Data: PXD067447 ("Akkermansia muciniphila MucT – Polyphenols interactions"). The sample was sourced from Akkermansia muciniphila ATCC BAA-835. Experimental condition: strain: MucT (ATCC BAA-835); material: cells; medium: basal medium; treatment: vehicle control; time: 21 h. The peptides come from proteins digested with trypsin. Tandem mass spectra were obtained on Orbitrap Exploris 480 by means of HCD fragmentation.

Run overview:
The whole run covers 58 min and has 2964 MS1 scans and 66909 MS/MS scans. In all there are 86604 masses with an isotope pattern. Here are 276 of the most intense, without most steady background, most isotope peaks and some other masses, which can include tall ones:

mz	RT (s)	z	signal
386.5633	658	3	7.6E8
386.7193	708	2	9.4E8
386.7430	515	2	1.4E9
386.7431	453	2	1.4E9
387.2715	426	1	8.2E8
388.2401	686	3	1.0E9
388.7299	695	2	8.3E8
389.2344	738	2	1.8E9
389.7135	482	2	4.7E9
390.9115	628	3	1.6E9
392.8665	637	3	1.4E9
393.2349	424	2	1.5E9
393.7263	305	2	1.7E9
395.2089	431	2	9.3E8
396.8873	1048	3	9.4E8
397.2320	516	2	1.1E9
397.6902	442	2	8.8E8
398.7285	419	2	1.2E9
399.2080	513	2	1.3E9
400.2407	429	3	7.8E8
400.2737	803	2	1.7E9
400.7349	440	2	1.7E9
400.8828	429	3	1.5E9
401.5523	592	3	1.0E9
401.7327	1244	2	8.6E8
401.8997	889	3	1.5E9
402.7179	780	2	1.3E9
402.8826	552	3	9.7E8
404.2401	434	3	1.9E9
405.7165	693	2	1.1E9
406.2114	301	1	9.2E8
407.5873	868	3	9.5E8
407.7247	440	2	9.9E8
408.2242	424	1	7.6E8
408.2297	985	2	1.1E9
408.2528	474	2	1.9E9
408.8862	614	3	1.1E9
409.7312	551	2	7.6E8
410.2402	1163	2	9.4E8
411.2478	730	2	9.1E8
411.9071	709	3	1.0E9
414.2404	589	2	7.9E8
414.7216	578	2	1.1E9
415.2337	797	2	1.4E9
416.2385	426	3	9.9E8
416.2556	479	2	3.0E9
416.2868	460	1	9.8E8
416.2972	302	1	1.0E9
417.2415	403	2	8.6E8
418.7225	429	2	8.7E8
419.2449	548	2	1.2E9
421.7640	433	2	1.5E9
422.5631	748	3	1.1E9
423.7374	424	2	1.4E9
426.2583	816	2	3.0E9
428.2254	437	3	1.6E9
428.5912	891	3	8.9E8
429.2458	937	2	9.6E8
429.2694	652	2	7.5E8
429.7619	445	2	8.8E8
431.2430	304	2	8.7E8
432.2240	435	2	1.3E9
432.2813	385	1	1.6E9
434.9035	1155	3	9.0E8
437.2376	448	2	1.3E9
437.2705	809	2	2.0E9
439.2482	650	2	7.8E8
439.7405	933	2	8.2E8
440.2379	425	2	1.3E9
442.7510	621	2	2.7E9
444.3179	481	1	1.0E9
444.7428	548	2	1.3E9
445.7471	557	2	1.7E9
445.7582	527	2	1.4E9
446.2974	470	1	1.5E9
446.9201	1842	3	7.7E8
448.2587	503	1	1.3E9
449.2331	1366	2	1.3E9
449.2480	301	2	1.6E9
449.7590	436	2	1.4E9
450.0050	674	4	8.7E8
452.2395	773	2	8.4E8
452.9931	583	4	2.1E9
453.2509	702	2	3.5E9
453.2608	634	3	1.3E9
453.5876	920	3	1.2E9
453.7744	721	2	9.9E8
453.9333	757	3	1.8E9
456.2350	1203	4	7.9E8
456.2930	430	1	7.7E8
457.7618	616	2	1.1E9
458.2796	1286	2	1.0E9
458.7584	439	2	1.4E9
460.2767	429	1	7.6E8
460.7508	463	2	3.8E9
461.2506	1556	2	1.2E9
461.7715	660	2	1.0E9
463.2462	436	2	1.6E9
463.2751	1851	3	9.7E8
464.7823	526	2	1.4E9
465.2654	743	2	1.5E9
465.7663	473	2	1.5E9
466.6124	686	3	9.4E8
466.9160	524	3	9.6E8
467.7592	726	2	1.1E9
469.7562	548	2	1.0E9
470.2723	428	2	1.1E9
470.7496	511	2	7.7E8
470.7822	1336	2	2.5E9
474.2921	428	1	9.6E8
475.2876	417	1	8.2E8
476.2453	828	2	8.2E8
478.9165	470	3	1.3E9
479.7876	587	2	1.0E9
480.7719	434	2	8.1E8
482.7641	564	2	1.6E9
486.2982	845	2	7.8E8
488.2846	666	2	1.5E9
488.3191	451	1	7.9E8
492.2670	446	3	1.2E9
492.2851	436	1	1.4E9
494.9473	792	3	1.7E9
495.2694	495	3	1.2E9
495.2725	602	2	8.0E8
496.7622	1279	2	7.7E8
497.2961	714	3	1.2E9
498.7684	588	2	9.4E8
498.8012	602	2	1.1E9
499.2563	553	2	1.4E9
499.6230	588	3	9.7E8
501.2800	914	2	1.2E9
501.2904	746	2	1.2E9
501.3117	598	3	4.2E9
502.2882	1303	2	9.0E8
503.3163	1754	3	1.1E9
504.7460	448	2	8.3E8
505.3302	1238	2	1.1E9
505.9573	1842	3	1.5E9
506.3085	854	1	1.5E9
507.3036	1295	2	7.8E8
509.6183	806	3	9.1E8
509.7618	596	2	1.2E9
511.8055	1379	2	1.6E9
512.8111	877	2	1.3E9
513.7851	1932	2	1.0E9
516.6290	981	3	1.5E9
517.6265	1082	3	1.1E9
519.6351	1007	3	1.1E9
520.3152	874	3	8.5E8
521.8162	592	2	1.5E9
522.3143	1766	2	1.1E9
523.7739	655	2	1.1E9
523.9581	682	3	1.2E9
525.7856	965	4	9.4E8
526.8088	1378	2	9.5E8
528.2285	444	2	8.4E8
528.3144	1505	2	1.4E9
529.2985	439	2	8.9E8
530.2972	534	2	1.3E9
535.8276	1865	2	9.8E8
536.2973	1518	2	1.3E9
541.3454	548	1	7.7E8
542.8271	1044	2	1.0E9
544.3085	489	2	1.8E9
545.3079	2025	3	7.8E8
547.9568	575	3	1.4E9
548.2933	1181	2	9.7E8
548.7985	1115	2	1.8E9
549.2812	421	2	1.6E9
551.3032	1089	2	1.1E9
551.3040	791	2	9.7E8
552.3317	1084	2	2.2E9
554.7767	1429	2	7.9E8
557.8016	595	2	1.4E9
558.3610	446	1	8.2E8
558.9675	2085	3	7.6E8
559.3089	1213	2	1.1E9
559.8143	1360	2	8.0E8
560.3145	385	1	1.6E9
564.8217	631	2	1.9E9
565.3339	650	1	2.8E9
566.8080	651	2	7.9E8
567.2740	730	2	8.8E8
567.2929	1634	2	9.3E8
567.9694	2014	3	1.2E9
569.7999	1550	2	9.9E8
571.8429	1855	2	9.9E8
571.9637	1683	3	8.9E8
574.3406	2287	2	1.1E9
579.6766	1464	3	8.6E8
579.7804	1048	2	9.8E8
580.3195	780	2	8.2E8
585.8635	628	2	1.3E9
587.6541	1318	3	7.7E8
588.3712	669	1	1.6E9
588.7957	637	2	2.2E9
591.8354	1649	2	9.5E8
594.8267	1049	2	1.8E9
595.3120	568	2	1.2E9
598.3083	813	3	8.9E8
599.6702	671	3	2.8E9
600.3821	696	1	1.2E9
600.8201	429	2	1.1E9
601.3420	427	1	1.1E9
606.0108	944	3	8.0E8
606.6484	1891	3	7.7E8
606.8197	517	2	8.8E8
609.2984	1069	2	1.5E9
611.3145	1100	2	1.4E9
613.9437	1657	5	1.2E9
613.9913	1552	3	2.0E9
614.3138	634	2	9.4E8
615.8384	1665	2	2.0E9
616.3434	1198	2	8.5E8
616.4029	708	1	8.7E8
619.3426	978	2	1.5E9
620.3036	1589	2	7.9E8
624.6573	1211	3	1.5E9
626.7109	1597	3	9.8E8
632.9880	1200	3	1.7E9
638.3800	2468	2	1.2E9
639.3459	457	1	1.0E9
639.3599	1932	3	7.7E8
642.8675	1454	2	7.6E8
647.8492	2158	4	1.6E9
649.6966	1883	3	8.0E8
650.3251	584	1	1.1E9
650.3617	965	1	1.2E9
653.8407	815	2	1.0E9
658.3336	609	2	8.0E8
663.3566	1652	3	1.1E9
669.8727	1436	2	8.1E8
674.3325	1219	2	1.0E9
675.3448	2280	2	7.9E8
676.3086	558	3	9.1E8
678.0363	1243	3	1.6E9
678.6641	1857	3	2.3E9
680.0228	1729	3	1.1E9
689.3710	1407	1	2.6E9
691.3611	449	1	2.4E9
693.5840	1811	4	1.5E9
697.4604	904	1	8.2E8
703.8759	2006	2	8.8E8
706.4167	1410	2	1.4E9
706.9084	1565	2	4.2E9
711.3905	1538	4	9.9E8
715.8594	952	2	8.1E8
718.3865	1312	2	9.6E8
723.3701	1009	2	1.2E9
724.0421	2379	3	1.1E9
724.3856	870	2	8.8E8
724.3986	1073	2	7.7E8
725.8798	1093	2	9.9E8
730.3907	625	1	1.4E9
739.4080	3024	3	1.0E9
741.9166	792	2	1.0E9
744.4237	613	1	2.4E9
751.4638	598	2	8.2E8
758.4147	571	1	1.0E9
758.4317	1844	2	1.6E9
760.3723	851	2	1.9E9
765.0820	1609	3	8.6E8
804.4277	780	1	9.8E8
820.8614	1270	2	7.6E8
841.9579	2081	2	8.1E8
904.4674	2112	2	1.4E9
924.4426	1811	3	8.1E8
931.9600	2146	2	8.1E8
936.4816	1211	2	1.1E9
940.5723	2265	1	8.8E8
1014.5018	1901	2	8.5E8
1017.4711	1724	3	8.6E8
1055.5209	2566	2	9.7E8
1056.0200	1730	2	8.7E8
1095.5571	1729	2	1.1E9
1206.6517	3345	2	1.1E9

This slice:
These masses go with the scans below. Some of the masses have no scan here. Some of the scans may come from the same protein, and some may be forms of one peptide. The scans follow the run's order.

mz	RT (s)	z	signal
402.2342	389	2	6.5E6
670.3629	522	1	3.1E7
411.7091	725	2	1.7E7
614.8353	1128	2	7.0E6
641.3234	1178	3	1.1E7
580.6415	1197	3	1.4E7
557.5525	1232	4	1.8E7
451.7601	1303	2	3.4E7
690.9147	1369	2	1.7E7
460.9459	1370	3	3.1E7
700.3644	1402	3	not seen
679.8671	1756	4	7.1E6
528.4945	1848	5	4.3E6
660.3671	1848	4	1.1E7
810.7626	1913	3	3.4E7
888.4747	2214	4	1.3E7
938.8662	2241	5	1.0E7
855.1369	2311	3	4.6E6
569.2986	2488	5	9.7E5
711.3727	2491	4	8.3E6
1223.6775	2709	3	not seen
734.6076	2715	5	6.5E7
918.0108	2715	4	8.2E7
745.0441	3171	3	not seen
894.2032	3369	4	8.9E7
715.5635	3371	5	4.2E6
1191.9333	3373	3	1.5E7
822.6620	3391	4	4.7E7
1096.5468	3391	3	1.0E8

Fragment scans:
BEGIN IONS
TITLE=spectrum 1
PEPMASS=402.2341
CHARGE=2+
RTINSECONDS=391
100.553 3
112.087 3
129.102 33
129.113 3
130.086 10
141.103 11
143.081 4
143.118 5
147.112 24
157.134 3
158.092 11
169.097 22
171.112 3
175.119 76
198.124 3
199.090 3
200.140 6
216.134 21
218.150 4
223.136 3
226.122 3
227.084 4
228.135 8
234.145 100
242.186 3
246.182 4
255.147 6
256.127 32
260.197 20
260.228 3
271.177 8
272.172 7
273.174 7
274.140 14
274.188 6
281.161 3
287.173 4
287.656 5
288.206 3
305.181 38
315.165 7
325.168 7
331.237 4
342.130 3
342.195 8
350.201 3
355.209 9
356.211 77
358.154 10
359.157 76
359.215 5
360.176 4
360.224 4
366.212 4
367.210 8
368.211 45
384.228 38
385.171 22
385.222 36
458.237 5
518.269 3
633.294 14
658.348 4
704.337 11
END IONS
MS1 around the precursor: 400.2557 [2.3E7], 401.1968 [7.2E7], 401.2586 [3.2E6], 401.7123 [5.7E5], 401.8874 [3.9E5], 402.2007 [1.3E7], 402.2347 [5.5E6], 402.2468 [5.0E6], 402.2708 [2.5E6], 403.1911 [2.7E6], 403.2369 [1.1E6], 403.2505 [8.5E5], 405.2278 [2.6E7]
Best candidate: KAAIDSAK 0.55
From: a variant or close relative of Ribosome-recycling factor (frr, B2UKL9), if the peptide is right
Peak annotations: 305.181 y3, 129.102 y1-18, 147.112 y1, 130.086 y1-17, 271.177 b3, 200.140 b2, 287.173 y3-18, 218.150 y2, 658.348 y7-17

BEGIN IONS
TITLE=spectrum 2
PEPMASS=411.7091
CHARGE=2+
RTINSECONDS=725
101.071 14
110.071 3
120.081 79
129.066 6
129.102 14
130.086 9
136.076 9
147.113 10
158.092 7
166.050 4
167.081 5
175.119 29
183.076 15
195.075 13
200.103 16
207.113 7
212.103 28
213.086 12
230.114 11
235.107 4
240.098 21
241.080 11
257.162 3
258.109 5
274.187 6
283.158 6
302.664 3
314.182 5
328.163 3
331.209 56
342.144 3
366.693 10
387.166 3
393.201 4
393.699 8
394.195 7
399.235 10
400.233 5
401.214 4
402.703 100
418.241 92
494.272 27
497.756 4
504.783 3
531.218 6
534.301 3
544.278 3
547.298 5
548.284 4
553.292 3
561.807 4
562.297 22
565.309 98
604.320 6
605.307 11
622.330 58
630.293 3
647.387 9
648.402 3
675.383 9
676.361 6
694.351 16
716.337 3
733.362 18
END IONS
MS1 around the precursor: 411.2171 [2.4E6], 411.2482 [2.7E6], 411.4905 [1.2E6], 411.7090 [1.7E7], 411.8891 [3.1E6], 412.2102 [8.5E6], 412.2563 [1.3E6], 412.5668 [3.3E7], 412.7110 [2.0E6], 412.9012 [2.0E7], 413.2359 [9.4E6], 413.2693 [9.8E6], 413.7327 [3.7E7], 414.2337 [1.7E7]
Best candidate: QEFSGVR 0.99
From: Ribosome-recycling factor (frr, B2UKL9)
Peak annotations: 402.703 parent-18^2, 565.309 y5, 418.241 y4, 120.081 Imm-F, 331.209 y3, 175.119 y1, 240.098 b2-18, 694.351 y6, 101.071 a1, 230.114 a2, 241.080 b2-17, 158.092 y1-17, 207.113 int FS-28, 274.187 y2, 531.218 b5-18, 283.158 y5^2, 400.233 y4-18, 314.182 y3-17, 258.109 b2, 547.298 y5-18, 401.214 y4-17, 235.107 int FS, 548.284 y5-17, 257.162 y2-17, 387.166 b3-18, 630.293 b6-18

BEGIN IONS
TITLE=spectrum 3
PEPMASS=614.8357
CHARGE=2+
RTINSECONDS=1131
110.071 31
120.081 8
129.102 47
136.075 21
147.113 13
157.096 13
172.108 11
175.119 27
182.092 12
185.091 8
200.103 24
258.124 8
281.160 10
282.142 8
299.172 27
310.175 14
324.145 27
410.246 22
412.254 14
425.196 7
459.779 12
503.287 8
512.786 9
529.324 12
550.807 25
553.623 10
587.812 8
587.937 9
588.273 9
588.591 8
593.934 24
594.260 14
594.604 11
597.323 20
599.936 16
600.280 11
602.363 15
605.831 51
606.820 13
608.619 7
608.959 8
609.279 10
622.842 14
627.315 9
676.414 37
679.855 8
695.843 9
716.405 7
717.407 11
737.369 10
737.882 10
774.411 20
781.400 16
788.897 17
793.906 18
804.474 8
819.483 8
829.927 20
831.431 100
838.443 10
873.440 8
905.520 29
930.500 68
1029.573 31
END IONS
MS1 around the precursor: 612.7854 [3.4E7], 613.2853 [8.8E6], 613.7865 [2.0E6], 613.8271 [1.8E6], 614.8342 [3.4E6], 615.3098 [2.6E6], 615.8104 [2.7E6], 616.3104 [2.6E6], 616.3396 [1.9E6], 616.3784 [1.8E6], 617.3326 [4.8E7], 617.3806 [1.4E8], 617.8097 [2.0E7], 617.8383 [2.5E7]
Best candidate: QAVVGGDVSGIAR 0.99
From: Holliday junction branch migration complex subunit RuvA (ruvA, B2UKW6)
Peak annotations: 831.431 y9, 930.500 y10, 605.831 parent-18^2, 1029.573 y11, 175.119 y1, 299.172 b3, 550.807 y12^2, 200.103 b2, 774.411 y8, 602.363 y6, 182.092 b2-18, 172.108 a2, 281.160 b3-18, 627.315 b7, 503.287 y5, 282.142 b3-17
Probable co-eluting peptide: WHTQPPPLPR [z=2] - 324.145 b2, 425.196 b3, 676.414 y6, 804.474 y7, 905.520 y8

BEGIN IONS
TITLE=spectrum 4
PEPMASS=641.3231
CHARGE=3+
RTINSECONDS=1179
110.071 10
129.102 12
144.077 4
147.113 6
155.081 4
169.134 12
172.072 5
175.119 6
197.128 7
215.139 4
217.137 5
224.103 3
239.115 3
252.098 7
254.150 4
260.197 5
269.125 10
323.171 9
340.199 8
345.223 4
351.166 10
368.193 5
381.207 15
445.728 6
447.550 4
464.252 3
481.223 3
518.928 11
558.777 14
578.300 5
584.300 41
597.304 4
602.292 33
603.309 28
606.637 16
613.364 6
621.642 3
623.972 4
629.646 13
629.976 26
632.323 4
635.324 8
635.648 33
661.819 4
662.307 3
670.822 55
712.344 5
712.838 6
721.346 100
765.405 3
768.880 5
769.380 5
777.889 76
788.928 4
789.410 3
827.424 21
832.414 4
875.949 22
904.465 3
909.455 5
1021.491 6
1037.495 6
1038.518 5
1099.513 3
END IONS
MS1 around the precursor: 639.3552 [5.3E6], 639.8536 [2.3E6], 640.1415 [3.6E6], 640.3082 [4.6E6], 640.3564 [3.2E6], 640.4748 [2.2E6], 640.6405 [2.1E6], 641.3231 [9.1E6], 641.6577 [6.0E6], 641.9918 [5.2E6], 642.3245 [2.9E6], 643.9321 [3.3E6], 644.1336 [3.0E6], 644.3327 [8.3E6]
Best candidate: NGPVLTHSPEEMRELGR 0.99
From: tRNA threonylcarbamoyladenosine biosynthesis protein TsaE (Amuc_0483, B2UNV1)
Peak annotations: 721.346 y12^2, 777.889 y13^2, 670.822 y11^2, 584.300 y15^3, 635.648 parent-17^3, 602.292 y10^2, 603.309 y16^3, 875.949 y15^2, 827.424 y14^2, 381.207 y6^2, 558.777 y9^2, 169.134 int PV-28, 269.125 b3, 110.071 Imm-H, 351.166 b4-17, 635.324 parent-18^3, 340.199 a4, 197.128 int PV, 252.098 b3-17, 445.728 y7^2, 175.119 y1, 712.838 y12-17^2, 172.072 b2, 769.380 y13-17^2, 368.193 b4, 768.880 y13-18^2, 712.344 y12-18^2, 254.150 int GPV, 144.077 a2, 215.139 int LT, 155.081 int GP, 661.819 y11-18^2, 345.223 y3, 904.465 y16^2, 464.252 b5-17, 662.307 y11-17^2, 1099.513 y9-17, 239.115 int TH

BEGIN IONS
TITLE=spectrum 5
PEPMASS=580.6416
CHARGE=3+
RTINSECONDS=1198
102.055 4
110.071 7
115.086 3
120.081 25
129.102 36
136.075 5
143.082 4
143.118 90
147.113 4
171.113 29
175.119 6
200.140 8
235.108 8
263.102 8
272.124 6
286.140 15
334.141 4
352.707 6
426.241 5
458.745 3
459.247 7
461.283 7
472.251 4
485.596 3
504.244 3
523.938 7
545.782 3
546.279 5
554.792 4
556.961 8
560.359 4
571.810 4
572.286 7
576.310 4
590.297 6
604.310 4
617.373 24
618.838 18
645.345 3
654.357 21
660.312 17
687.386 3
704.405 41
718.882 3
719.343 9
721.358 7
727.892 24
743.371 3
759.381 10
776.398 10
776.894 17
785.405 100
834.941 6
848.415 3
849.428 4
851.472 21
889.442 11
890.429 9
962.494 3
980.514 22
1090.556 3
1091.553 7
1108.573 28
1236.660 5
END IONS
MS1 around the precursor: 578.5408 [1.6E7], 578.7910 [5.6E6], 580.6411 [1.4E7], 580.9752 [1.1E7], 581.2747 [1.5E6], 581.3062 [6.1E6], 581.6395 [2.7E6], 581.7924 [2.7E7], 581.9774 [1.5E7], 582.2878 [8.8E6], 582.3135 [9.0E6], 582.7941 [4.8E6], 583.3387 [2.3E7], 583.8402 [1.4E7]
Best candidate: AVDFAKQEFSGVRTGK 0.99
From: Ribosome-recycling factor (frr, B2UKL9)
Peak annotations: 785.405 y14^2, 143.118 a2, 704.405 y7, 129.102 y1-18, 171.113 b2, 1108.573 y10, 120.081 Imm-F, 727.892 y13^2, 617.373 y6, 980.514 y9, 851.472 y8, 654.357 y12^2, 618.838 y11^2, 776.894 y14-17^2, 286.140 b3, 889.442 b8, 776.398 y14-18^2, 200.140 int AK, 235.108 int FS, 263.102 int DF, 556.961 y15^3, 523.938 y14^3, 461.283 y4, 1091.553 y10-17, 834.941 y15^2, 352.707 y7^2, 546.279 y10-17^2, 426.241 y8^2, 1236.660 y11, 147.113 y1, 554.792 y10^2, 334.141 int DFA, 102.055 Imm-E, 645.345 y12-18^2, 485.596 y13^3, 545.782 y10-18^2, 718.882 y13-18^2, 1090.556 y10-18, 743.371 b7-17, 504.244 b5
Probable co-eluting peptide: AAEMVGMPEAR [z=2] - 143.082 b2, 175.119 y1, 272.124 b3, 472.251 y4, 660.312 y6, 759.381 y7

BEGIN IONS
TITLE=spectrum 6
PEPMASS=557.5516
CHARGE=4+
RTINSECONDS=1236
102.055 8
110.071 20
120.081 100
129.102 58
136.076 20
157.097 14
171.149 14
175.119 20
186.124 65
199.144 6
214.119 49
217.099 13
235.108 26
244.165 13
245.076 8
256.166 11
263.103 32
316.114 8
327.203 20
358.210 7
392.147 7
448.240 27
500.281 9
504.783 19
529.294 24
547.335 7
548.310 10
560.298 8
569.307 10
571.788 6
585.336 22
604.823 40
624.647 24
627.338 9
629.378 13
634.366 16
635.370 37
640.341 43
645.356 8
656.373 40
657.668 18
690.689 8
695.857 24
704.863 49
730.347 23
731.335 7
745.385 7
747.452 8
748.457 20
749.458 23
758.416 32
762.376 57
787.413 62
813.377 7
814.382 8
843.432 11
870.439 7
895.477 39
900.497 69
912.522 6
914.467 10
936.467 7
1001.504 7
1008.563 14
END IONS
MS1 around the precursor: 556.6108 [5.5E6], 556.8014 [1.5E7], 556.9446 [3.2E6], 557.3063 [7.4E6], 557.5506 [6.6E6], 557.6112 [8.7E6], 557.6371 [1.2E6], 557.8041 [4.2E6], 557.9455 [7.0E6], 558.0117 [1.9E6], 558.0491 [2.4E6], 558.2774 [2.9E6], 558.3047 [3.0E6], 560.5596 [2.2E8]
Best candidate: KAIAAHLKDHPDADVDELIR 0.60
From: Holliday junction branch migration complex subunit RuvA (ruvA, B2UKW6), if the peptide is right
Peak annotations: 640.341 b12-18^2, 110.071 Imm-H, 175.119 y1, 627.338 y5-18, 102.055 Imm-E, 645.356 y5, 571.788 y10^2
Probable co-eluting peptide: FDEAAELHEQQVVR [z=3] - 263.103 b2, 392.147 b3, 758.416 y6, 895.477 y7, 1008.563 y8

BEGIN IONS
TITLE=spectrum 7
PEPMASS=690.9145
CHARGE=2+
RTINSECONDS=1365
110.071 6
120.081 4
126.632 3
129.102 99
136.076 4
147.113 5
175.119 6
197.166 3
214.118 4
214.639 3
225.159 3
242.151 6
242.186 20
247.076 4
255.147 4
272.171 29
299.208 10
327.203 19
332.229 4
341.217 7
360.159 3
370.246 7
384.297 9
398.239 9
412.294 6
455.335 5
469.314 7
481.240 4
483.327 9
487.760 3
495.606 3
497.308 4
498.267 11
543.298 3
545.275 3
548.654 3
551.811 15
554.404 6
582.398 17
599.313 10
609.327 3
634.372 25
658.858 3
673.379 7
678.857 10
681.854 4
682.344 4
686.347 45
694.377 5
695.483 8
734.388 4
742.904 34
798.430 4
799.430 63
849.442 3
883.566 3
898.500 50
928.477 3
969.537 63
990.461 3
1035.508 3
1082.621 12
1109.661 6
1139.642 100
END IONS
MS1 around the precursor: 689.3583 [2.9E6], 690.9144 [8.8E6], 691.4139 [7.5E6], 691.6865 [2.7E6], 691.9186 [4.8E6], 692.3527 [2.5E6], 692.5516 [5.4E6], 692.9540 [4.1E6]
Best candidate: LKGLAVISTPEPR 0.99
From: Ribosome-recycling factor (frr, B2UKL9)
Peak annotations: 1139.642 y11, 799.430 y7, 969.537 y9, 898.500 y8, 686.347 y6, 272.171 y2, 634.372 y12^2, 242.186 b2, 582.398 b6, 1082.621 y10, 498.267 y4, 299.208 b3, 599.313 y5, 483.327 b5, 384.297 a4, 695.483 b7, 370.246 int KGLA, 341.217 int GLAV, 175.119 y1, 412.294 b4, 1109.661 b11, 554.404 a6, 242.151 int GLA, 455.335 a5, 481.240 y4-17, 255.147 y2-17, 883.566 b9, 225.159 b2-17

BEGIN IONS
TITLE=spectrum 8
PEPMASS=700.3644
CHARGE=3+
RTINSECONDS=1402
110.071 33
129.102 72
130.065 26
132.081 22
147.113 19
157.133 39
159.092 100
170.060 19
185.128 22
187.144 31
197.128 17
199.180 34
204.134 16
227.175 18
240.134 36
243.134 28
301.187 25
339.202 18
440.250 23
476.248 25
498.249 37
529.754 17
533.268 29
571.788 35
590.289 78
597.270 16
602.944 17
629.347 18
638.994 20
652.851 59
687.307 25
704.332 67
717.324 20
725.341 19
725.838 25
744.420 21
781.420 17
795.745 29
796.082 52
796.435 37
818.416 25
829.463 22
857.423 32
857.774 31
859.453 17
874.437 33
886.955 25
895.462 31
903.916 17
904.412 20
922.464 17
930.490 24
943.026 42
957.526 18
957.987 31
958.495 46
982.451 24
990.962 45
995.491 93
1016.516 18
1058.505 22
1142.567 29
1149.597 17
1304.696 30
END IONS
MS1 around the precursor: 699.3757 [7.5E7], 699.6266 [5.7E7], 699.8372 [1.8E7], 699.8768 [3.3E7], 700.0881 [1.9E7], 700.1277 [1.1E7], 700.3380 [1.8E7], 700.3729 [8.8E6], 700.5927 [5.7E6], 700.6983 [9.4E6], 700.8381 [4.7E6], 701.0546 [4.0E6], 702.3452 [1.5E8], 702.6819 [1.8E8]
Best candidate: AIAAHLKDHPDADVDELIR 0.90
From: Holliday junction branch migration complex subunit RuvA (ruvA, B2UKW6)
Peak annotations: 958.495 y17^2 M+1, 157.133 a2, 571.788 y10^2, 110.071 Imm-H, 957.987 y17^2, 1142.567 y10, 818.416 y14^2, 886.955 y15^2, 930.490 y8, 185.128 b2, 744.420 y6, 638.994 y17^3, 957.526 b9, 859.453 y7, 922.464 y16^2
Probable co-eluting peptide: WGGSEKGHVNYPHWSTVGLNGGGGGTGK [z=4] - 147.113 y1, 204.134 y2, 476.248 y6, 533.268 y7, 590.289 y8, 704.332 y9, 874.437 y11

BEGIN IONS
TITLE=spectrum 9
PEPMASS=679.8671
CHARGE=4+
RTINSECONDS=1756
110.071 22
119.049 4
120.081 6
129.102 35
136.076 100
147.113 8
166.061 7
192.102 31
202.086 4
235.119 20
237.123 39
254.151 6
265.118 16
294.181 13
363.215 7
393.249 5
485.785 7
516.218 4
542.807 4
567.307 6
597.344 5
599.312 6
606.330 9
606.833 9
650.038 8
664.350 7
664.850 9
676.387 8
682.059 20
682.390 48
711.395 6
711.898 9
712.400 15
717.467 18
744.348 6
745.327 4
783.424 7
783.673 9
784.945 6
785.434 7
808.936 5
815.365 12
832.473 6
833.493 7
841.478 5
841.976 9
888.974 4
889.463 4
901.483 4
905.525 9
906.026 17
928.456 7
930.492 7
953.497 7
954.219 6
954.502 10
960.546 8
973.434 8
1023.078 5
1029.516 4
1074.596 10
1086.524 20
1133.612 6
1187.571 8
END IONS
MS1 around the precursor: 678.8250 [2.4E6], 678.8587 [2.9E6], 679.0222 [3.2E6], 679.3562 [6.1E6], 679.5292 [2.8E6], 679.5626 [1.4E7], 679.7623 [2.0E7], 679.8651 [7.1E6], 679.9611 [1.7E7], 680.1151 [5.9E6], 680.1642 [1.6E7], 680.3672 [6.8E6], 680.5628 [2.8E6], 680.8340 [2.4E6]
Best candidate: TGKASPGLVENLDVHVSSYGSVMKLK 0.60
From: Ribosome-recycling factor (frr, B2UKL9), if the peptide is right
Peak annotations: 136.076 Imm-Y, 129.102 y1-18, 110.071 Imm-H, 712.400 b8, 147.113 y1, 953.497 y17^2, 599.312 b7, 888.974 y16^2

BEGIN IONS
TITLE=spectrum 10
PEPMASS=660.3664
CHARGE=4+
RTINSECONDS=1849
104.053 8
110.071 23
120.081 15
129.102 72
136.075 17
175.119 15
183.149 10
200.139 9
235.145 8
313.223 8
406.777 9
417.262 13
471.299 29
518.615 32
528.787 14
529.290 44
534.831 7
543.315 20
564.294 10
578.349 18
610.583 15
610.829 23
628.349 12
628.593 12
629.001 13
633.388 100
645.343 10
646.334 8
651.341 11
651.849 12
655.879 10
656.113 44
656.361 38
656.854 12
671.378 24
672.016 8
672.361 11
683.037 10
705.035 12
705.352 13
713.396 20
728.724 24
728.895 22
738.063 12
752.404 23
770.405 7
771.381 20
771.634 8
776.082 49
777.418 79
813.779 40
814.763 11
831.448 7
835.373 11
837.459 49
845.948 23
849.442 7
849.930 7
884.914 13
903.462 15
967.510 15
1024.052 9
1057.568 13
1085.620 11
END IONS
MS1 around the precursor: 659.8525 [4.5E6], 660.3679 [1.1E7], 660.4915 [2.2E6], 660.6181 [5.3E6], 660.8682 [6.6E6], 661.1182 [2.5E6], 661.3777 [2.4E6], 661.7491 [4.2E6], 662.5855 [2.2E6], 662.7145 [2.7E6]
Best candidate: KAIAAHLKDHPDADVDELIRAALR 0.99
From: Holliday junction branch migration complex subunit RuvA (ruvA, B2UKW6)
Peak annotations: 777.418 y14^2, 837.459 y23^3, 776.082 y21^3, 656.113 parent-17^4, 813.779 y22^3, 656.361 parent-17^4 M+1, 518.615 y14^3, 471.299 y8^2, 671.378 y12^2, 728.724 y19^3, 610.829 y22^4 M+1, 845.948 y15^2, 752.404 y20^3, 110.071 Imm-H, 728.895 y13^2, 543.315 b10^2, 578.349 y10^2, 967.510 y17^2, 610.583 y22^4, 903.462 y16^2, 175.119 y1, 1085.620 b10, 645.343 y17^3, 683.037 y18^3, 406.777 y7^2, 1024.052 y18^2, 200.139 b2, 313.223 b3, 849.442 b16^2

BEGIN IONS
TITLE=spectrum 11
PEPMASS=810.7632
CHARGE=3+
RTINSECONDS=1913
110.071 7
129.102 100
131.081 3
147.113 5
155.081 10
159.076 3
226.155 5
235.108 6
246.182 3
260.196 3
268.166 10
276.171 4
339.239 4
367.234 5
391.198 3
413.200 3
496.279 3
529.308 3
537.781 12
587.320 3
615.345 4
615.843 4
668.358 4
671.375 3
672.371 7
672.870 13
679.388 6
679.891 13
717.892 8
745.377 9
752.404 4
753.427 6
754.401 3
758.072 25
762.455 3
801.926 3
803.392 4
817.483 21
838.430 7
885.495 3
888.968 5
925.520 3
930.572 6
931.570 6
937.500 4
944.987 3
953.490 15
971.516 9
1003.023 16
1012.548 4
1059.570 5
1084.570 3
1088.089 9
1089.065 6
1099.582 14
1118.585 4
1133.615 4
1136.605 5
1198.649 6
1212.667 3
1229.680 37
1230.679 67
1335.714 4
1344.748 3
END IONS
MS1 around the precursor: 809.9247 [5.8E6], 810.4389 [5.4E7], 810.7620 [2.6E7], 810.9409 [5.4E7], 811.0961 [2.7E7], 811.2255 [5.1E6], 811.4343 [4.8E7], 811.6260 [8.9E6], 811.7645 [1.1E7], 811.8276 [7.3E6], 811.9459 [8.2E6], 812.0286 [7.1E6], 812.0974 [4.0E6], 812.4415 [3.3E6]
Best candidate: ASPGLVENLDVHVSSYGSVMKLK 0.99
From: Ribosome-recycling factor (frr, B2UKL9)
Peak annotations: 129.102 y1-18, 758.072 y21^3, 1003.023 y18^2, 953.490 y17^2, 1099.582 y10, 268.166 int PGL, 717.892 y13^2, 110.071 Imm-H, 1198.649 y11, 1136.605 y21^2, 888.968 y16^2, 147.113 y1, 1059.570 y19^2, 367.234 int PGLV, 668.358 y12^2, 1012.548 y9, 1335.714 y12, 762.455 y7, 925.520 y8, 131.081 a2, 159.076 b2, 260.196 y2, 496.279 int PGLVE

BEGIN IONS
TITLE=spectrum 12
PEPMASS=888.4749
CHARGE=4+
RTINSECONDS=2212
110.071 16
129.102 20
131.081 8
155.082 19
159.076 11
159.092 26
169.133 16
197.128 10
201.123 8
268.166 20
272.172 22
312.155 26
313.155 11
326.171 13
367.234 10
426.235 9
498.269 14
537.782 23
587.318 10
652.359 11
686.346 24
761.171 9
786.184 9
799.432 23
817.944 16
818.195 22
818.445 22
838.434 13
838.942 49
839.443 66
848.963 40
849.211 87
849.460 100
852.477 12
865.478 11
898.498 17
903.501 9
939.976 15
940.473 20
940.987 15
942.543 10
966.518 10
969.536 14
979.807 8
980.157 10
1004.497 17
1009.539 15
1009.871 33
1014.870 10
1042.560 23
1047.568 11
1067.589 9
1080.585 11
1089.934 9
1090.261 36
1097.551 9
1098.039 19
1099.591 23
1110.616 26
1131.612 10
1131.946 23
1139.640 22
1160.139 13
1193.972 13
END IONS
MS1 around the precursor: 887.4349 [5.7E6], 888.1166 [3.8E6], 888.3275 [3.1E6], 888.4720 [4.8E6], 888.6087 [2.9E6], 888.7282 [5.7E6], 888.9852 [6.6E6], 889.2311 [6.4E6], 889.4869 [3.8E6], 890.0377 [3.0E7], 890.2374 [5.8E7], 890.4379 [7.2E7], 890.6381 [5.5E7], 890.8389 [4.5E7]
Against scan 7, the neutral mass is about 2170.06 Da heavier. Recurring here: that scan's y2, y4, y6, y7, y8, y9 and y11.
Best candidate: ASPGLVENLDVHVSSYGSVMKLKGLAVISTPEPR 0.90
From: Ribosome-recycling factor (frr, B2UKL9)
Peak annotations: 849.460 y32^4 M+2, 849.211 y32^4 M+1, 848.963 y32^4, 1009.871 y28^3 M+1, 1110.616 y21^2, 686.346 y6, 1131.946 y32^3 M+1, 799.432 y7, 1042.560 y29^3, 1139.640 y11, 272.172 y2, 268.166 int PGL, 898.498 y8, 110.071 Imm-H, 1009.539 y28^3, 969.536 y9, 498.269 y4, 1160.139 y22^2, 852.477 y24^3, 159.076 b2, 313.155 b4, 367.234 int PGLV, 1131.612 y32^3, 966.518 y27^3, 426.235 b5, 131.081 a2

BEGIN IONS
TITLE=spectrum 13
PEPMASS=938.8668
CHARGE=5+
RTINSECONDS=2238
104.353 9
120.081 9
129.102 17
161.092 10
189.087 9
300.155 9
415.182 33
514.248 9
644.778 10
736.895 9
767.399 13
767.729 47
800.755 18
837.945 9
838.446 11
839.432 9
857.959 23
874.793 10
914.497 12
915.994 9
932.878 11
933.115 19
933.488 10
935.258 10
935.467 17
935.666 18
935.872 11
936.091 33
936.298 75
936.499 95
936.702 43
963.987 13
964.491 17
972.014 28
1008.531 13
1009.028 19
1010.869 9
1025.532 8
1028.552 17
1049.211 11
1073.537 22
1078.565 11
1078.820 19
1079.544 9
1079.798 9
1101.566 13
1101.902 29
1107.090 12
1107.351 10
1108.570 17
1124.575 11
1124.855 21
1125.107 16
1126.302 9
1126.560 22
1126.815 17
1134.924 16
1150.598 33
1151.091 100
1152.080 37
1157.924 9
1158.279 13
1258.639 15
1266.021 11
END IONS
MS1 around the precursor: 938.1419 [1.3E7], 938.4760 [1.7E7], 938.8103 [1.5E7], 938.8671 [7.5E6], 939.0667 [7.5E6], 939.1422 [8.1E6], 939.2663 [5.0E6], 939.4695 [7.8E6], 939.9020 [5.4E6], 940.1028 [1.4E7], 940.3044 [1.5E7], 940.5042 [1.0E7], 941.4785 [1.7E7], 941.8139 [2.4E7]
Best candidate: unidentified

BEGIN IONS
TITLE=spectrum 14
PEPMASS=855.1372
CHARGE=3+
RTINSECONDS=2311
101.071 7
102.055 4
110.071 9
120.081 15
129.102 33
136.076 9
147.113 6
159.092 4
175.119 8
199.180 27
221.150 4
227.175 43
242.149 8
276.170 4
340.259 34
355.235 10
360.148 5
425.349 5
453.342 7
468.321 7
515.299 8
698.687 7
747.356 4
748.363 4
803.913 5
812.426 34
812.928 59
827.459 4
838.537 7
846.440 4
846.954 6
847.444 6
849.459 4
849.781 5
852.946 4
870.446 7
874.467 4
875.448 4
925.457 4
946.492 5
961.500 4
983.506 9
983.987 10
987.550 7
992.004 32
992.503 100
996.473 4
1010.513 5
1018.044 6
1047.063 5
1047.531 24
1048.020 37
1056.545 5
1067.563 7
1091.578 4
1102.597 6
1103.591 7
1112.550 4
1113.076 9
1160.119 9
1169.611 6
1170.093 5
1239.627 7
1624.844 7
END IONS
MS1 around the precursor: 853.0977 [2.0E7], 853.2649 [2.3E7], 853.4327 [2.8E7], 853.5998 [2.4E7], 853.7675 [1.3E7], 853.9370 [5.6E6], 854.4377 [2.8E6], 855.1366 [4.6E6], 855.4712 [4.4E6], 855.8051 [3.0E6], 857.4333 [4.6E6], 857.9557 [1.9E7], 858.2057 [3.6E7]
Best candidate: LILIQPFDPSTVHDIGRAINESK 0.90
From: Ribosome-recycling factor (frr, B2UKL9)
Peak annotations: 812.928 y15^2 M+1, 227.175 b2, 812.426 y15^2, 340.259 b3, 129.102 y1-18, 992.004 y18^2, 199.180 a2, 1047.531 y19-17^2, 120.081 Imm-F, 355.235 int LIQ, 1160.119 y21-18^2, 983.506 y18-17^2, 110.071 Imm-H, 101.071 Imm-Q, 1103.591 y10 M+1, 1239.627 y11, 987.550 y9, 468.321 int ILIQ, 453.342 b4, 1102.597 y10, 147.113 y1, 803.913 y15-17^2, 425.349 a4, 849.459 parent-17^3, 102.055 Imm-E, 874.467 y8, 1112.550 y20^2

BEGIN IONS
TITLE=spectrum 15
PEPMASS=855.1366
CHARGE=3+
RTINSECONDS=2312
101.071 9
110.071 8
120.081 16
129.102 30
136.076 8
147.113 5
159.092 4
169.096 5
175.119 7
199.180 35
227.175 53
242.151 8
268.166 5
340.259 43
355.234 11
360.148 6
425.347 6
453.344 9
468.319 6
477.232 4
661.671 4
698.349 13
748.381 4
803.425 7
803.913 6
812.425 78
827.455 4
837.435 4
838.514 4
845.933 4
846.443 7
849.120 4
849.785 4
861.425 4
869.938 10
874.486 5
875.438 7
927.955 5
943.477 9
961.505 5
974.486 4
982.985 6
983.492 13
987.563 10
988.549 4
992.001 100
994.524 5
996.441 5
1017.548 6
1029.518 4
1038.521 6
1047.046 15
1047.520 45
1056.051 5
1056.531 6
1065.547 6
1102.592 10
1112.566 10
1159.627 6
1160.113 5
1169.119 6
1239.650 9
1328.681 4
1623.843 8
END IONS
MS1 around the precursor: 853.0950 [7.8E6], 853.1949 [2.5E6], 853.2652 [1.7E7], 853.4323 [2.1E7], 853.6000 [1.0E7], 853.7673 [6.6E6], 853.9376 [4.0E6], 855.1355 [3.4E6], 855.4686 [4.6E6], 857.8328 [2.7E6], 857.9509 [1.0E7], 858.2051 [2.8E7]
Same precursor as scan 14 and at about the same time. The peaks in common include that scan's y1, y8, y9, y10, y11, y15^2, y18^2 and y20^2.
Best candidate: LILIQPFDPSTVHDIGRAINESK 0.99
From: Ribosome-recycling factor (frr, B2UKL9)
Peak annotations: 992.001 y18^2, 812.425 y15^2, 227.175 b2, 1047.520 y19-17^2, 340.259 b3, 199.180 a2, 129.102 y1-18, 120.081 Imm-F, 983.492 y18-17^2, 355.234 int LIQ, 987.563 y9, 1112.566 y20^2, 1102.592 y10, 869.938 y16^2, 1239.650 y11, 943.477 y17^2, 453.344 b4, 101.071 Imm-Q, 110.071 Imm-H, 242.151 int IQ, 1623.843 y15, 803.425 y15-18^2, 1169.119 y21^2, 468.319 int ILIQ, 982.985 y18-18^2, 425.347 a4, 803.913 y15-17^2, 1160.113 y21-18^2, 147.113 y1, 874.486 y8, 477.232 y4, 861.425 y16-17^2, 849.120 parent-18^3

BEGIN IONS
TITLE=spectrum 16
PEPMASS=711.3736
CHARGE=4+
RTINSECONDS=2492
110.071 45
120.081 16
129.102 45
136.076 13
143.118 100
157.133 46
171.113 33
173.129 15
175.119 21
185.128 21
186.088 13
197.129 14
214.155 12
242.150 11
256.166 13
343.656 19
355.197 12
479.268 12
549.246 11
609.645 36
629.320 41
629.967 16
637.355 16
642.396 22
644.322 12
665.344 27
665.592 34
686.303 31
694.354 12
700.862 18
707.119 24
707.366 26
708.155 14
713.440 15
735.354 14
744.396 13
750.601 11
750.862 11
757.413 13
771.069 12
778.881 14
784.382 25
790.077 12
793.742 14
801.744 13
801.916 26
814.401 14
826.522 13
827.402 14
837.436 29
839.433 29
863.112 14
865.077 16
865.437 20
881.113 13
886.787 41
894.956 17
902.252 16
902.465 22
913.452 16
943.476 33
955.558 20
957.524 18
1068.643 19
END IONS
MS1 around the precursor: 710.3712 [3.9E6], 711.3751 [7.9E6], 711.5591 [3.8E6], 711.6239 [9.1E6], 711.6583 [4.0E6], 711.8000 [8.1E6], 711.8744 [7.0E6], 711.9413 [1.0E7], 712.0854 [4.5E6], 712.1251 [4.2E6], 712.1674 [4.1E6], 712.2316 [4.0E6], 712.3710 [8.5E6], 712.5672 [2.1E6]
Compared with scan 8, the neutral mass is about 743.39 Da heavier. Shared peaks include that scan's b2 and b9. Moved by the same mass, divided by the ion's charge: scan 8's y10^2 to 943.476 (y17^2 here), y17^3 to 886.787 (y24^3 here).
Best candidate: AIAAHLKDHPDADVDELIRAALRSMN 0.90
From: Holliday junction branch migration complex subunit RuvA (ruvA, B2UKW6)
Peak annotations: 157.133 a2, 110.071 Imm-H, 886.787 y24^3, 629.320 y17^3, 665.592 y24^4 M+1, 943.476 y17^2, 837.436 y15^2, 839.433 y22^3, 665.344 y24^4, 707.366 parent-17^4 M+1, 801.916 y14^2, 707.119 parent-17^4, 185.128 b2, 957.524 b9, 894.956 y16^2, 637.355 y11^2, 793.742 y21^3, 863.112 y23^3, 256.166 b3, 744.396 y13^2, 694.354 b19^3, 479.268 b9^2

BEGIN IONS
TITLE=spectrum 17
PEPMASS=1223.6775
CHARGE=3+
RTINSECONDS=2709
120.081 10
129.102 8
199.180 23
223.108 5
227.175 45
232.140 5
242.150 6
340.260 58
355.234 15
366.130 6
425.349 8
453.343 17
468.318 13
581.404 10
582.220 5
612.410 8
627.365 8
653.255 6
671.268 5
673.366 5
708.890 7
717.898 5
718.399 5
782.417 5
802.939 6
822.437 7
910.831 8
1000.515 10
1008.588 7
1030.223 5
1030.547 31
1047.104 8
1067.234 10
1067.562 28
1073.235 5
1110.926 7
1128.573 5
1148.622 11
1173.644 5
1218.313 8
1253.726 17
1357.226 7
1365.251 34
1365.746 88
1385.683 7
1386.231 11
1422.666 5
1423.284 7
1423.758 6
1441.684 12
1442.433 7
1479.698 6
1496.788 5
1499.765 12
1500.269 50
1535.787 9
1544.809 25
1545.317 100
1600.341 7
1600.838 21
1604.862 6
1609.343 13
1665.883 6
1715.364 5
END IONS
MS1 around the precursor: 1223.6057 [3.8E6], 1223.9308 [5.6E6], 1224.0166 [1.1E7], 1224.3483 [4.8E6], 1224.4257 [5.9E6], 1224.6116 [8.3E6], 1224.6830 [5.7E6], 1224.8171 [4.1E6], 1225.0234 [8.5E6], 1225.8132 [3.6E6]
Compared with scan 14, the neutral mass is about 1105.62 Da heavier. Shared peaks include scan 14's b2, b3 and b4. Moved by the same mass, divided by the ion's charge: scan 14's y15^2 to 1365.251 (y25^2 here), y18^2 to 1544.809 (y28^2 here).
Best candidate: LILIQPFDPSTVHDIGRAINESKLNLNPLVEGR 0.60
From: Ribosome-recycling factor (frr, B2UKL9), if the peptide is right
Peak annotations: 1365.746 y25^2 M+1, 340.260 b3, 227.175 b2, 1365.251 y25^2, 1544.809 y28^2, 199.180 a2, 1600.838 y29-17^2 M+1, 453.343 b4, 355.234 int LIQ, 468.318 int ILIQ, 581.404 b5, 120.081 Imm-F, 425.349 a4, 1047.104 y19^2, 1600.341 y29-17^2, 232.140 y2
Probable co-eluting peptide: SYDSFAPMGPTFISADELGDGSGIPLELKVNGEVR [z=3] - 366.130 b3, 671.268 b6, 673.366 y6, 1253.726 y11

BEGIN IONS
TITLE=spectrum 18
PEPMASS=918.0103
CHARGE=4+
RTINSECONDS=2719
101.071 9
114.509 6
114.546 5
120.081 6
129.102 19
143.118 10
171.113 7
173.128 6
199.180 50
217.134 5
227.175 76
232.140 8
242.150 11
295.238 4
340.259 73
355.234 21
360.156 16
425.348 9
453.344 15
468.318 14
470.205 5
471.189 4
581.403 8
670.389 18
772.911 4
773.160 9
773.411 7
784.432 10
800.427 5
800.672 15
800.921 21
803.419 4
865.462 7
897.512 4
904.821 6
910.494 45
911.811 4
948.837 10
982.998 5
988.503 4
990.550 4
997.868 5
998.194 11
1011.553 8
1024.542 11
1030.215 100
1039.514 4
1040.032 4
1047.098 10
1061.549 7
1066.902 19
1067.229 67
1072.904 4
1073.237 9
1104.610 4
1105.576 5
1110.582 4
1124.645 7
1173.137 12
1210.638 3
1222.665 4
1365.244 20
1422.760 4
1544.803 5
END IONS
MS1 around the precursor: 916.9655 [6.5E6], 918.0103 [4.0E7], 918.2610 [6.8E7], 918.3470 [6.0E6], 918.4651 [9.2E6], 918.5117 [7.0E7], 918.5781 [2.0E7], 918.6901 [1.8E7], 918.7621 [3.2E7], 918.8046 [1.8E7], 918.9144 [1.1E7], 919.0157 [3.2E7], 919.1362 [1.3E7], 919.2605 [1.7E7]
Compared with scan 14, this peptide measures about 1105.62 Da heavier. Recurring here: scan 14's b2, b3 and b4. Moved by the same mass, divided by the ion's charge: that scan's y15^2 to 1365.244 (y25^2 here), y18^2 to 1544.803 (y28^2 here).
Best candidate: LILIQPFDPSTVHDIGRAINESKLNLNPLVEGR 0.99
From: Ribosome-recycling factor (frr, B2UKL9)
Peak annotations: 1030.215 y28^3, 227.175 b2, 340.259 b3, 199.180 a2, 910.494 y25^3, 355.234 int LIQ, 1365.244 y25^2, 670.389 y6, 360.156 int PFD, 453.344 b4, 468.318 int ILIQ, 1173.137 y21^2, 242.150 int IQ, 998.194 y27^3 M+1, 948.837 y26^3, 143.118 int IG-28, 784.432 y7, 1047.098 y19^2, 425.348 a4, 1073.237 y29^3 M+1, 101.071 Imm-Q, 1011.553 y9, 232.140 y2, 581.403 b5, 171.113 int IG, 1124.645 b10, 865.462 b16-17^2, 120.081 Imm-F, 997.868 y27^3, 1544.803 y28^2, 1104.610 y20^2, 897.512 y8, 1110.582 y30^3, 990.550 y18^2, 1222.665 y22^2, 1422.760 y26^2, 1072.904 y29^3

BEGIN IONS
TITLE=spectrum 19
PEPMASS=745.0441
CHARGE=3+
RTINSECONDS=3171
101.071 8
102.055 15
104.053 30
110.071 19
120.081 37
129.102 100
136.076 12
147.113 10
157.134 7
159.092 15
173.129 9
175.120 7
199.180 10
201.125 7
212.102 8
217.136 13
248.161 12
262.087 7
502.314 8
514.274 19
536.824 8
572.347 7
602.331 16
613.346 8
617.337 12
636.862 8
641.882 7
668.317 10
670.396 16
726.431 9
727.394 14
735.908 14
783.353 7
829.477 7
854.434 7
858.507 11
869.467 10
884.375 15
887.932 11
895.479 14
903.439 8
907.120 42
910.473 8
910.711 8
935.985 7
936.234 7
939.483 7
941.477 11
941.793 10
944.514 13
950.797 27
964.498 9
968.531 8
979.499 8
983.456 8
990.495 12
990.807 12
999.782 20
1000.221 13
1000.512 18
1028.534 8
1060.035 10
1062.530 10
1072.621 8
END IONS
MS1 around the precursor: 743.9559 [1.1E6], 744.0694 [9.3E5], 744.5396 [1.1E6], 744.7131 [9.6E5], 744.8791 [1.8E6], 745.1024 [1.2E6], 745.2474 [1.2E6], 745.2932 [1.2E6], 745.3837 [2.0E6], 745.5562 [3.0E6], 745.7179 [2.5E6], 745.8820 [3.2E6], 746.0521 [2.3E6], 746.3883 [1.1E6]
Best candidate: not identified

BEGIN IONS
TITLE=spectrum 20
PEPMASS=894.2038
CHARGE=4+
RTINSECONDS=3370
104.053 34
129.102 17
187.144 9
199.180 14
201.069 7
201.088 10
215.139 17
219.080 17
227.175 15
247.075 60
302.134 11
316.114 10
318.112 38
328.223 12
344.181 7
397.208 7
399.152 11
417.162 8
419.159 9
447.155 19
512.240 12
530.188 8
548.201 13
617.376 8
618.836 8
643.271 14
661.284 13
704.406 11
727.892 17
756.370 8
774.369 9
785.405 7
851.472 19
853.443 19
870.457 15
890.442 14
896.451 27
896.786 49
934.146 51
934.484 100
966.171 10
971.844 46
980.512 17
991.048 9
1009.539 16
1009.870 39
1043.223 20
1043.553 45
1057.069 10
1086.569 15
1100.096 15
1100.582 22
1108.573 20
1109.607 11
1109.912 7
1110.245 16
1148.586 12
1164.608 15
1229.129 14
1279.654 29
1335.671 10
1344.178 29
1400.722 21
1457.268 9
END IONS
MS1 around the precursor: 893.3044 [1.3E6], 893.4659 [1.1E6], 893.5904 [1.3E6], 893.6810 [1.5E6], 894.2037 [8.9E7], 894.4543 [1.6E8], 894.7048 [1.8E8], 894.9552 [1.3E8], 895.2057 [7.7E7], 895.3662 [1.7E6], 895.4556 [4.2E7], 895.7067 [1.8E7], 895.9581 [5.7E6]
Compared with scan 5, this peptide measures about 1833.88 Da heavier. Recurring here: scan 5's y6, y7, y8, y9, y10, y11^2, y13^2 and y14^2.
Best candidate: MDAETLLLETEESMLKAVDFAKQEFSGVRTGK 0.99
From: Ribosome-recycling factor (frr, B2UKL9)
Peak annotations: 934.484 y25^3 M+1, 247.075 b2, 934.146 y25^3, 896.786 y24^3 M+1, 971.844 y26^3, 1043.553 y28^3 M+1, 1009.870 y27^3 M+1, 318.112 b3, 104.053 Imm-M, 1279.654 y23^2, 1344.178 y24^2, 896.451 y24^3, 1400.722 y25^2, 1108.573 y10, 1043.223 y28^3, 853.443 y23^3, 447.155 b4, 851.472 y8, 219.080 a2, 980.512 y9, 727.892 y13^2, 129.102 y1-18, 215.139 int TL, 1009.539 y27^3, 1110.245 y30^3 M+1, 1100.096 y20^2, 227.175 int LL, 1164.608 y21^2, 870.457 y16^2, 199.180 int LL-28, 1229.129 y22^2, 643.271 b6-18, 661.284 b6, 548.201 b5, 328.223 int TLL, 704.406 y7, 302.134 int AET, 201.088 int AE, 316.114 int DAE, 1335.671 y24-17^2, 419.159 a4, 187.144 int TL-28, 774.369 b7, 1457.268 y26^2, 991.048 y18^2, 417.162 int DAET, 618.836 y11^2, 530.188 b5-18, 617.376 y6, 756.370 b7-18, 1109.912 y30^3, 344.181 int ETL, 785.405 y14^2

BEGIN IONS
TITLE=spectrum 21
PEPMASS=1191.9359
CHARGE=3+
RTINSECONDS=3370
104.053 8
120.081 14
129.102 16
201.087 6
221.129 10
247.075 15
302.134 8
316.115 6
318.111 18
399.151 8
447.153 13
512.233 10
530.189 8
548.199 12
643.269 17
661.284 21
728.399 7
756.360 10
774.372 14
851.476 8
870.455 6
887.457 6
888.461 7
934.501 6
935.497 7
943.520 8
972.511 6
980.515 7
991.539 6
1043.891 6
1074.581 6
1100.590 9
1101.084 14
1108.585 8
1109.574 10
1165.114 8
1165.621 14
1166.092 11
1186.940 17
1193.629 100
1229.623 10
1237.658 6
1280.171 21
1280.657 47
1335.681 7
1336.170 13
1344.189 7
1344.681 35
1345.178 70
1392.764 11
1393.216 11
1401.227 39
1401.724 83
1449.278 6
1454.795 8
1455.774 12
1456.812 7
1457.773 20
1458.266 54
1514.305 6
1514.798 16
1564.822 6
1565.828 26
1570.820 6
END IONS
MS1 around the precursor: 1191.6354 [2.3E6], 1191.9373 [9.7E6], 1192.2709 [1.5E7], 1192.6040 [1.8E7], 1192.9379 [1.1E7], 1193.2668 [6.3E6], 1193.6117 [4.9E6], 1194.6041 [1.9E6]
Same neutral mass as scan 20, at another charge and at about the same time. Shared peaks include that scan's b5, b6, b7, y8, y9, y10, y16^2 and y24^2.
Best candidate: MDAETLLLETEESMLKAVDFAKQEFSGVRTGK 0.90
From: Ribosome-recycling factor (frr, B2UKL9)
Peak annotations: 661.284 b6, 318.111 b3, 643.269 b6-18, 129.102 y1-18, 247.075 b2, 774.372 b7, 120.081 Imm-F, 447.153 b4, 548.199 b5, 756.360 b7-18, 530.189 b5-18, 851.476 y8, 104.053 Imm-M, 1454.795 y13, 1108.585 y10, 302.134 int AET, 1344.189 y24^2, 888.461 b8 M+1, 980.515 y9, 1335.681 y24-17^2, 887.457 b8, 316.115 int DAE, 870.455 y16^2, 934.501 y17^2

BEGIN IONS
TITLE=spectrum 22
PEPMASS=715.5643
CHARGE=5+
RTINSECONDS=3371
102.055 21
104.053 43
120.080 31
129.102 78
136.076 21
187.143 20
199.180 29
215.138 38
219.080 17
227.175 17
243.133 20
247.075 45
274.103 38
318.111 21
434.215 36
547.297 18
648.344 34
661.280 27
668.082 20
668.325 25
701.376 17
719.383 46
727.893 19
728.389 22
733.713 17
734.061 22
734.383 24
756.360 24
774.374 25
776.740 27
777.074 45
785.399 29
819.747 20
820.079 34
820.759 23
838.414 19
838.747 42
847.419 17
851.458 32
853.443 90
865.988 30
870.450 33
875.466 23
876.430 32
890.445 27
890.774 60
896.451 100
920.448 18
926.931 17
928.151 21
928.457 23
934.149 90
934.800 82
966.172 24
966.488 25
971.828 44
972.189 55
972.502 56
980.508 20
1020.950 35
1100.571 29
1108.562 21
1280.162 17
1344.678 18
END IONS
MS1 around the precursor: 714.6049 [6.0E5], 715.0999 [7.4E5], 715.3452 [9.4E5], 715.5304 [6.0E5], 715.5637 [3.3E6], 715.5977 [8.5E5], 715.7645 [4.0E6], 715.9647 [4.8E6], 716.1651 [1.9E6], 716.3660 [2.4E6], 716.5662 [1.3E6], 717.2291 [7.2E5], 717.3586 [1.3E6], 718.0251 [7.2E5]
The same neutral mass as scan 21, at another charge and at about the same time. Recurring here: that scan's b2, b3, b6, b7, y8, y9, y10 and y16^2.
Best candidate: MDAETLLLETEESMLKAVDFAKQEFSGVRTGK 0.90
From: Ribosome-recycling factor (frr, B2UKL9)
Peak annotations: 896.451 y24^3, 934.149 y25^3, 853.443 y23^3, 129.102 y1-18, 719.383 y13-17^2, 777.074 y21^3 M+1, 247.075 b2, 971.828 y26^3, 104.053 Imm-M, 820.079 y22^3 M+1, 870.450 y16^2, 851.458 y8, 120.080 Imm-F, 785.399 y14^2, 661.280 b6, 776.740 y21^3, 774.374 b7, 756.360 b7-18, 728.389 y13^2 M+1, 318.111 b3, 102.055 Imm-E, 1108.562 y10, 819.747 y22^3, 980.508 y9, 727.893 y13^2, 219.080 a2, 733.713 y20^3

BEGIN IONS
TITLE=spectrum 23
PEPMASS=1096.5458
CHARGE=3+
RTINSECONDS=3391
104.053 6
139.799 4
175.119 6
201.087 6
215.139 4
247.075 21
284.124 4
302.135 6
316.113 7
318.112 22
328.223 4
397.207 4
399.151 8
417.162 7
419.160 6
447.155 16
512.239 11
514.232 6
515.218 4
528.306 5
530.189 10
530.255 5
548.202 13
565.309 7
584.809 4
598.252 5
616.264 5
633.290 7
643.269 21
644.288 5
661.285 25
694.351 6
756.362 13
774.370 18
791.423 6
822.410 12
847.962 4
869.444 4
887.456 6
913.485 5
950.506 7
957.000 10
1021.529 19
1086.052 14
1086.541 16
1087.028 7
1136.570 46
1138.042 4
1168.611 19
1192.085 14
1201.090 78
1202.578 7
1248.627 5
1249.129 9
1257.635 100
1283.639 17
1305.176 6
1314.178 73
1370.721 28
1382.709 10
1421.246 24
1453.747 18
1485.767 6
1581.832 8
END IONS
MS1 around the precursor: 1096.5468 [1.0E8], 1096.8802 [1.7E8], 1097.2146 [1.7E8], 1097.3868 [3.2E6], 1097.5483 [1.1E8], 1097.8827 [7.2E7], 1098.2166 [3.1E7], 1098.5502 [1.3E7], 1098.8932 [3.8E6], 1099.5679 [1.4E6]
Against scan 22, the neutral mass is about 286.17 Da lighter. Recurring here: that scan's b2, b3, b6 and b7. Moved by the same mass, divided by the ion's charge: that scan's y9 to 694.351 (y6 here), y10 to 822.410 (y7 here), y13^2 to 584.809 (y10^2 here).
Best candidate: MDAETLLLETEESMLKAVDFAKQEFSGVR 0.99
From: Ribosome-recycling factor (frr, B2UKL9)
Peak annotations: 1257.635 y22^2, 1201.090 y21^2, 1314.178 y23^2, 1136.570 y20^2, 1370.721 y24^2, 661.285 b6, 1421.246 y25^2, 318.112 b3, 247.075 b2, 1168.611 y10, 774.370 b7, 1453.747 y13, 1283.639 y11, 447.155 b4, 1086.052 y19^2, 1192.085 y21-18^2, 756.362 b7-18, 548.202 b5, 822.410 y7, 957.000 y17^2, 1382.709 y12, 530.189 b5-18, 1249.129 y22-17^2, 1581.832 y14, 633.290 a6, 950.506 y8, 417.162 int DAET, 565.309 y5, 316.113 int DAE, 302.135 int AET, 887.456 b8, 419.160 a4, 1305.176 y23-18^2, 104.053 Imm-M, 175.119 y1, 1485.767 y26^2, 201.087 int AE, 791.423 y14^2, 694.351 y6, 1248.627 y22-18^2, 913.485 y16^2, 328.223 int TLL, 215.139 int TL, 284.124 int AET-18, 847.962 y15^2, 869.444 b8-18, 584.809 y10^2

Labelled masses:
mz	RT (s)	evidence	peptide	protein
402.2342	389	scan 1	KAAIDSAK (uncertain)	a variant or close relative of frr, if the peptide is right
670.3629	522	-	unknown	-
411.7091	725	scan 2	QEFSGVR	frr
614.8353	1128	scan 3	QAVVGGDVSGIAR	ruvA
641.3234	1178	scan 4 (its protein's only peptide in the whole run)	NGPVLTHSPEEMRELGR	tRNA threonylcarbamoyladenosine biosynthesis protein TsaE (B2UNV1) (rests on one peptide)
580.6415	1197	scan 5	AVDFAKQEFSGVRTGK	frr
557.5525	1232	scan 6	KAIAAHLKDHPDADVDELIR (uncertain)	ruvA, if the peptide is right
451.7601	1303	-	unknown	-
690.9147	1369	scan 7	LKGLAVISTPEPR	frr
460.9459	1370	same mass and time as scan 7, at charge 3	LKGLAVISTPEPR	frr
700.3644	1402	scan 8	AIAAHLKDHPDADVDELIR	ruvA
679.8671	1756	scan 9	TGKASPGLVENLDVHVSSYGSVMKLK (uncertain)	frr, if the peptide is right
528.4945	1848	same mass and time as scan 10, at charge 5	KAIAAHLKDHPDADVDELIRAALR	ruvA
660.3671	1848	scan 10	KAIAAHLKDHPDADVDELIRAALR	ruvA
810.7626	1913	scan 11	ASPGLVENLDVHVSSYGSVMKLK	frr
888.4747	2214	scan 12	ASPGLVENLDVHVSSYGSVMKLKGLAVISTPEPR	frr
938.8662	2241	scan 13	unknown	-
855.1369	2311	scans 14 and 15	LILIQPFDPSTVHDIGRAINESK	frr
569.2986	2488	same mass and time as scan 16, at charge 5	AIAAHLKDHPDADVDELIRAALRSMN	ruvA
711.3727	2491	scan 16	AIAAHLKDHPDADVDELIRAALRSMN	ruvA
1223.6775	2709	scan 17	LILIQPFDPSTVHDIGRAINESKLNLNPLVEGR (uncertain)	frr, if the peptide is right
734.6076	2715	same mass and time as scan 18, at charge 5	LILIQPFDPSTVHDIGRAINESKLNLNPLVEGR	frr
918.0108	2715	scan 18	LILIQPFDPSTVHDIGRAINESKLNLNPLVEGR	frr
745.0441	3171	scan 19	unknown	-
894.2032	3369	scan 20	MDAETLLLETEESMLKAVDFAKQEFSGVRTGK	frr
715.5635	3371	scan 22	MDAETLLLETEESMLKAVDFAKQEFSGVRTGK	frr
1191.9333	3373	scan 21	MDAETLLLETEESMLKAVDFAKQEFSGVRTGK	frr
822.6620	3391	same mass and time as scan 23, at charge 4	MDAETLLLETEESMLKAVDFAKQEFSGVR	frr
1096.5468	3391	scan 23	MDAETLLLETEESMLKAVDFAKQEFSGVR	frr

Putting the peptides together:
- Scans 2, 5, 7, 11, 12, 14, 15, 18, 20, 21, 22 and 23: 9 peptides of Ribosome-recycling factor (frr, B2UKL9). These scans cover residues 1-99 of its 188 residues. Scans 1, 9 and 17 may belong here too.
- Scans 3, 8, 10 and 16: 4 peptides of Holliday junction branch migration complex subunit RuvA (ruvA, B2UKW6). These scans cover residues 125-137 and 194-220 of its 220 residues. Scan 6 may belong here too.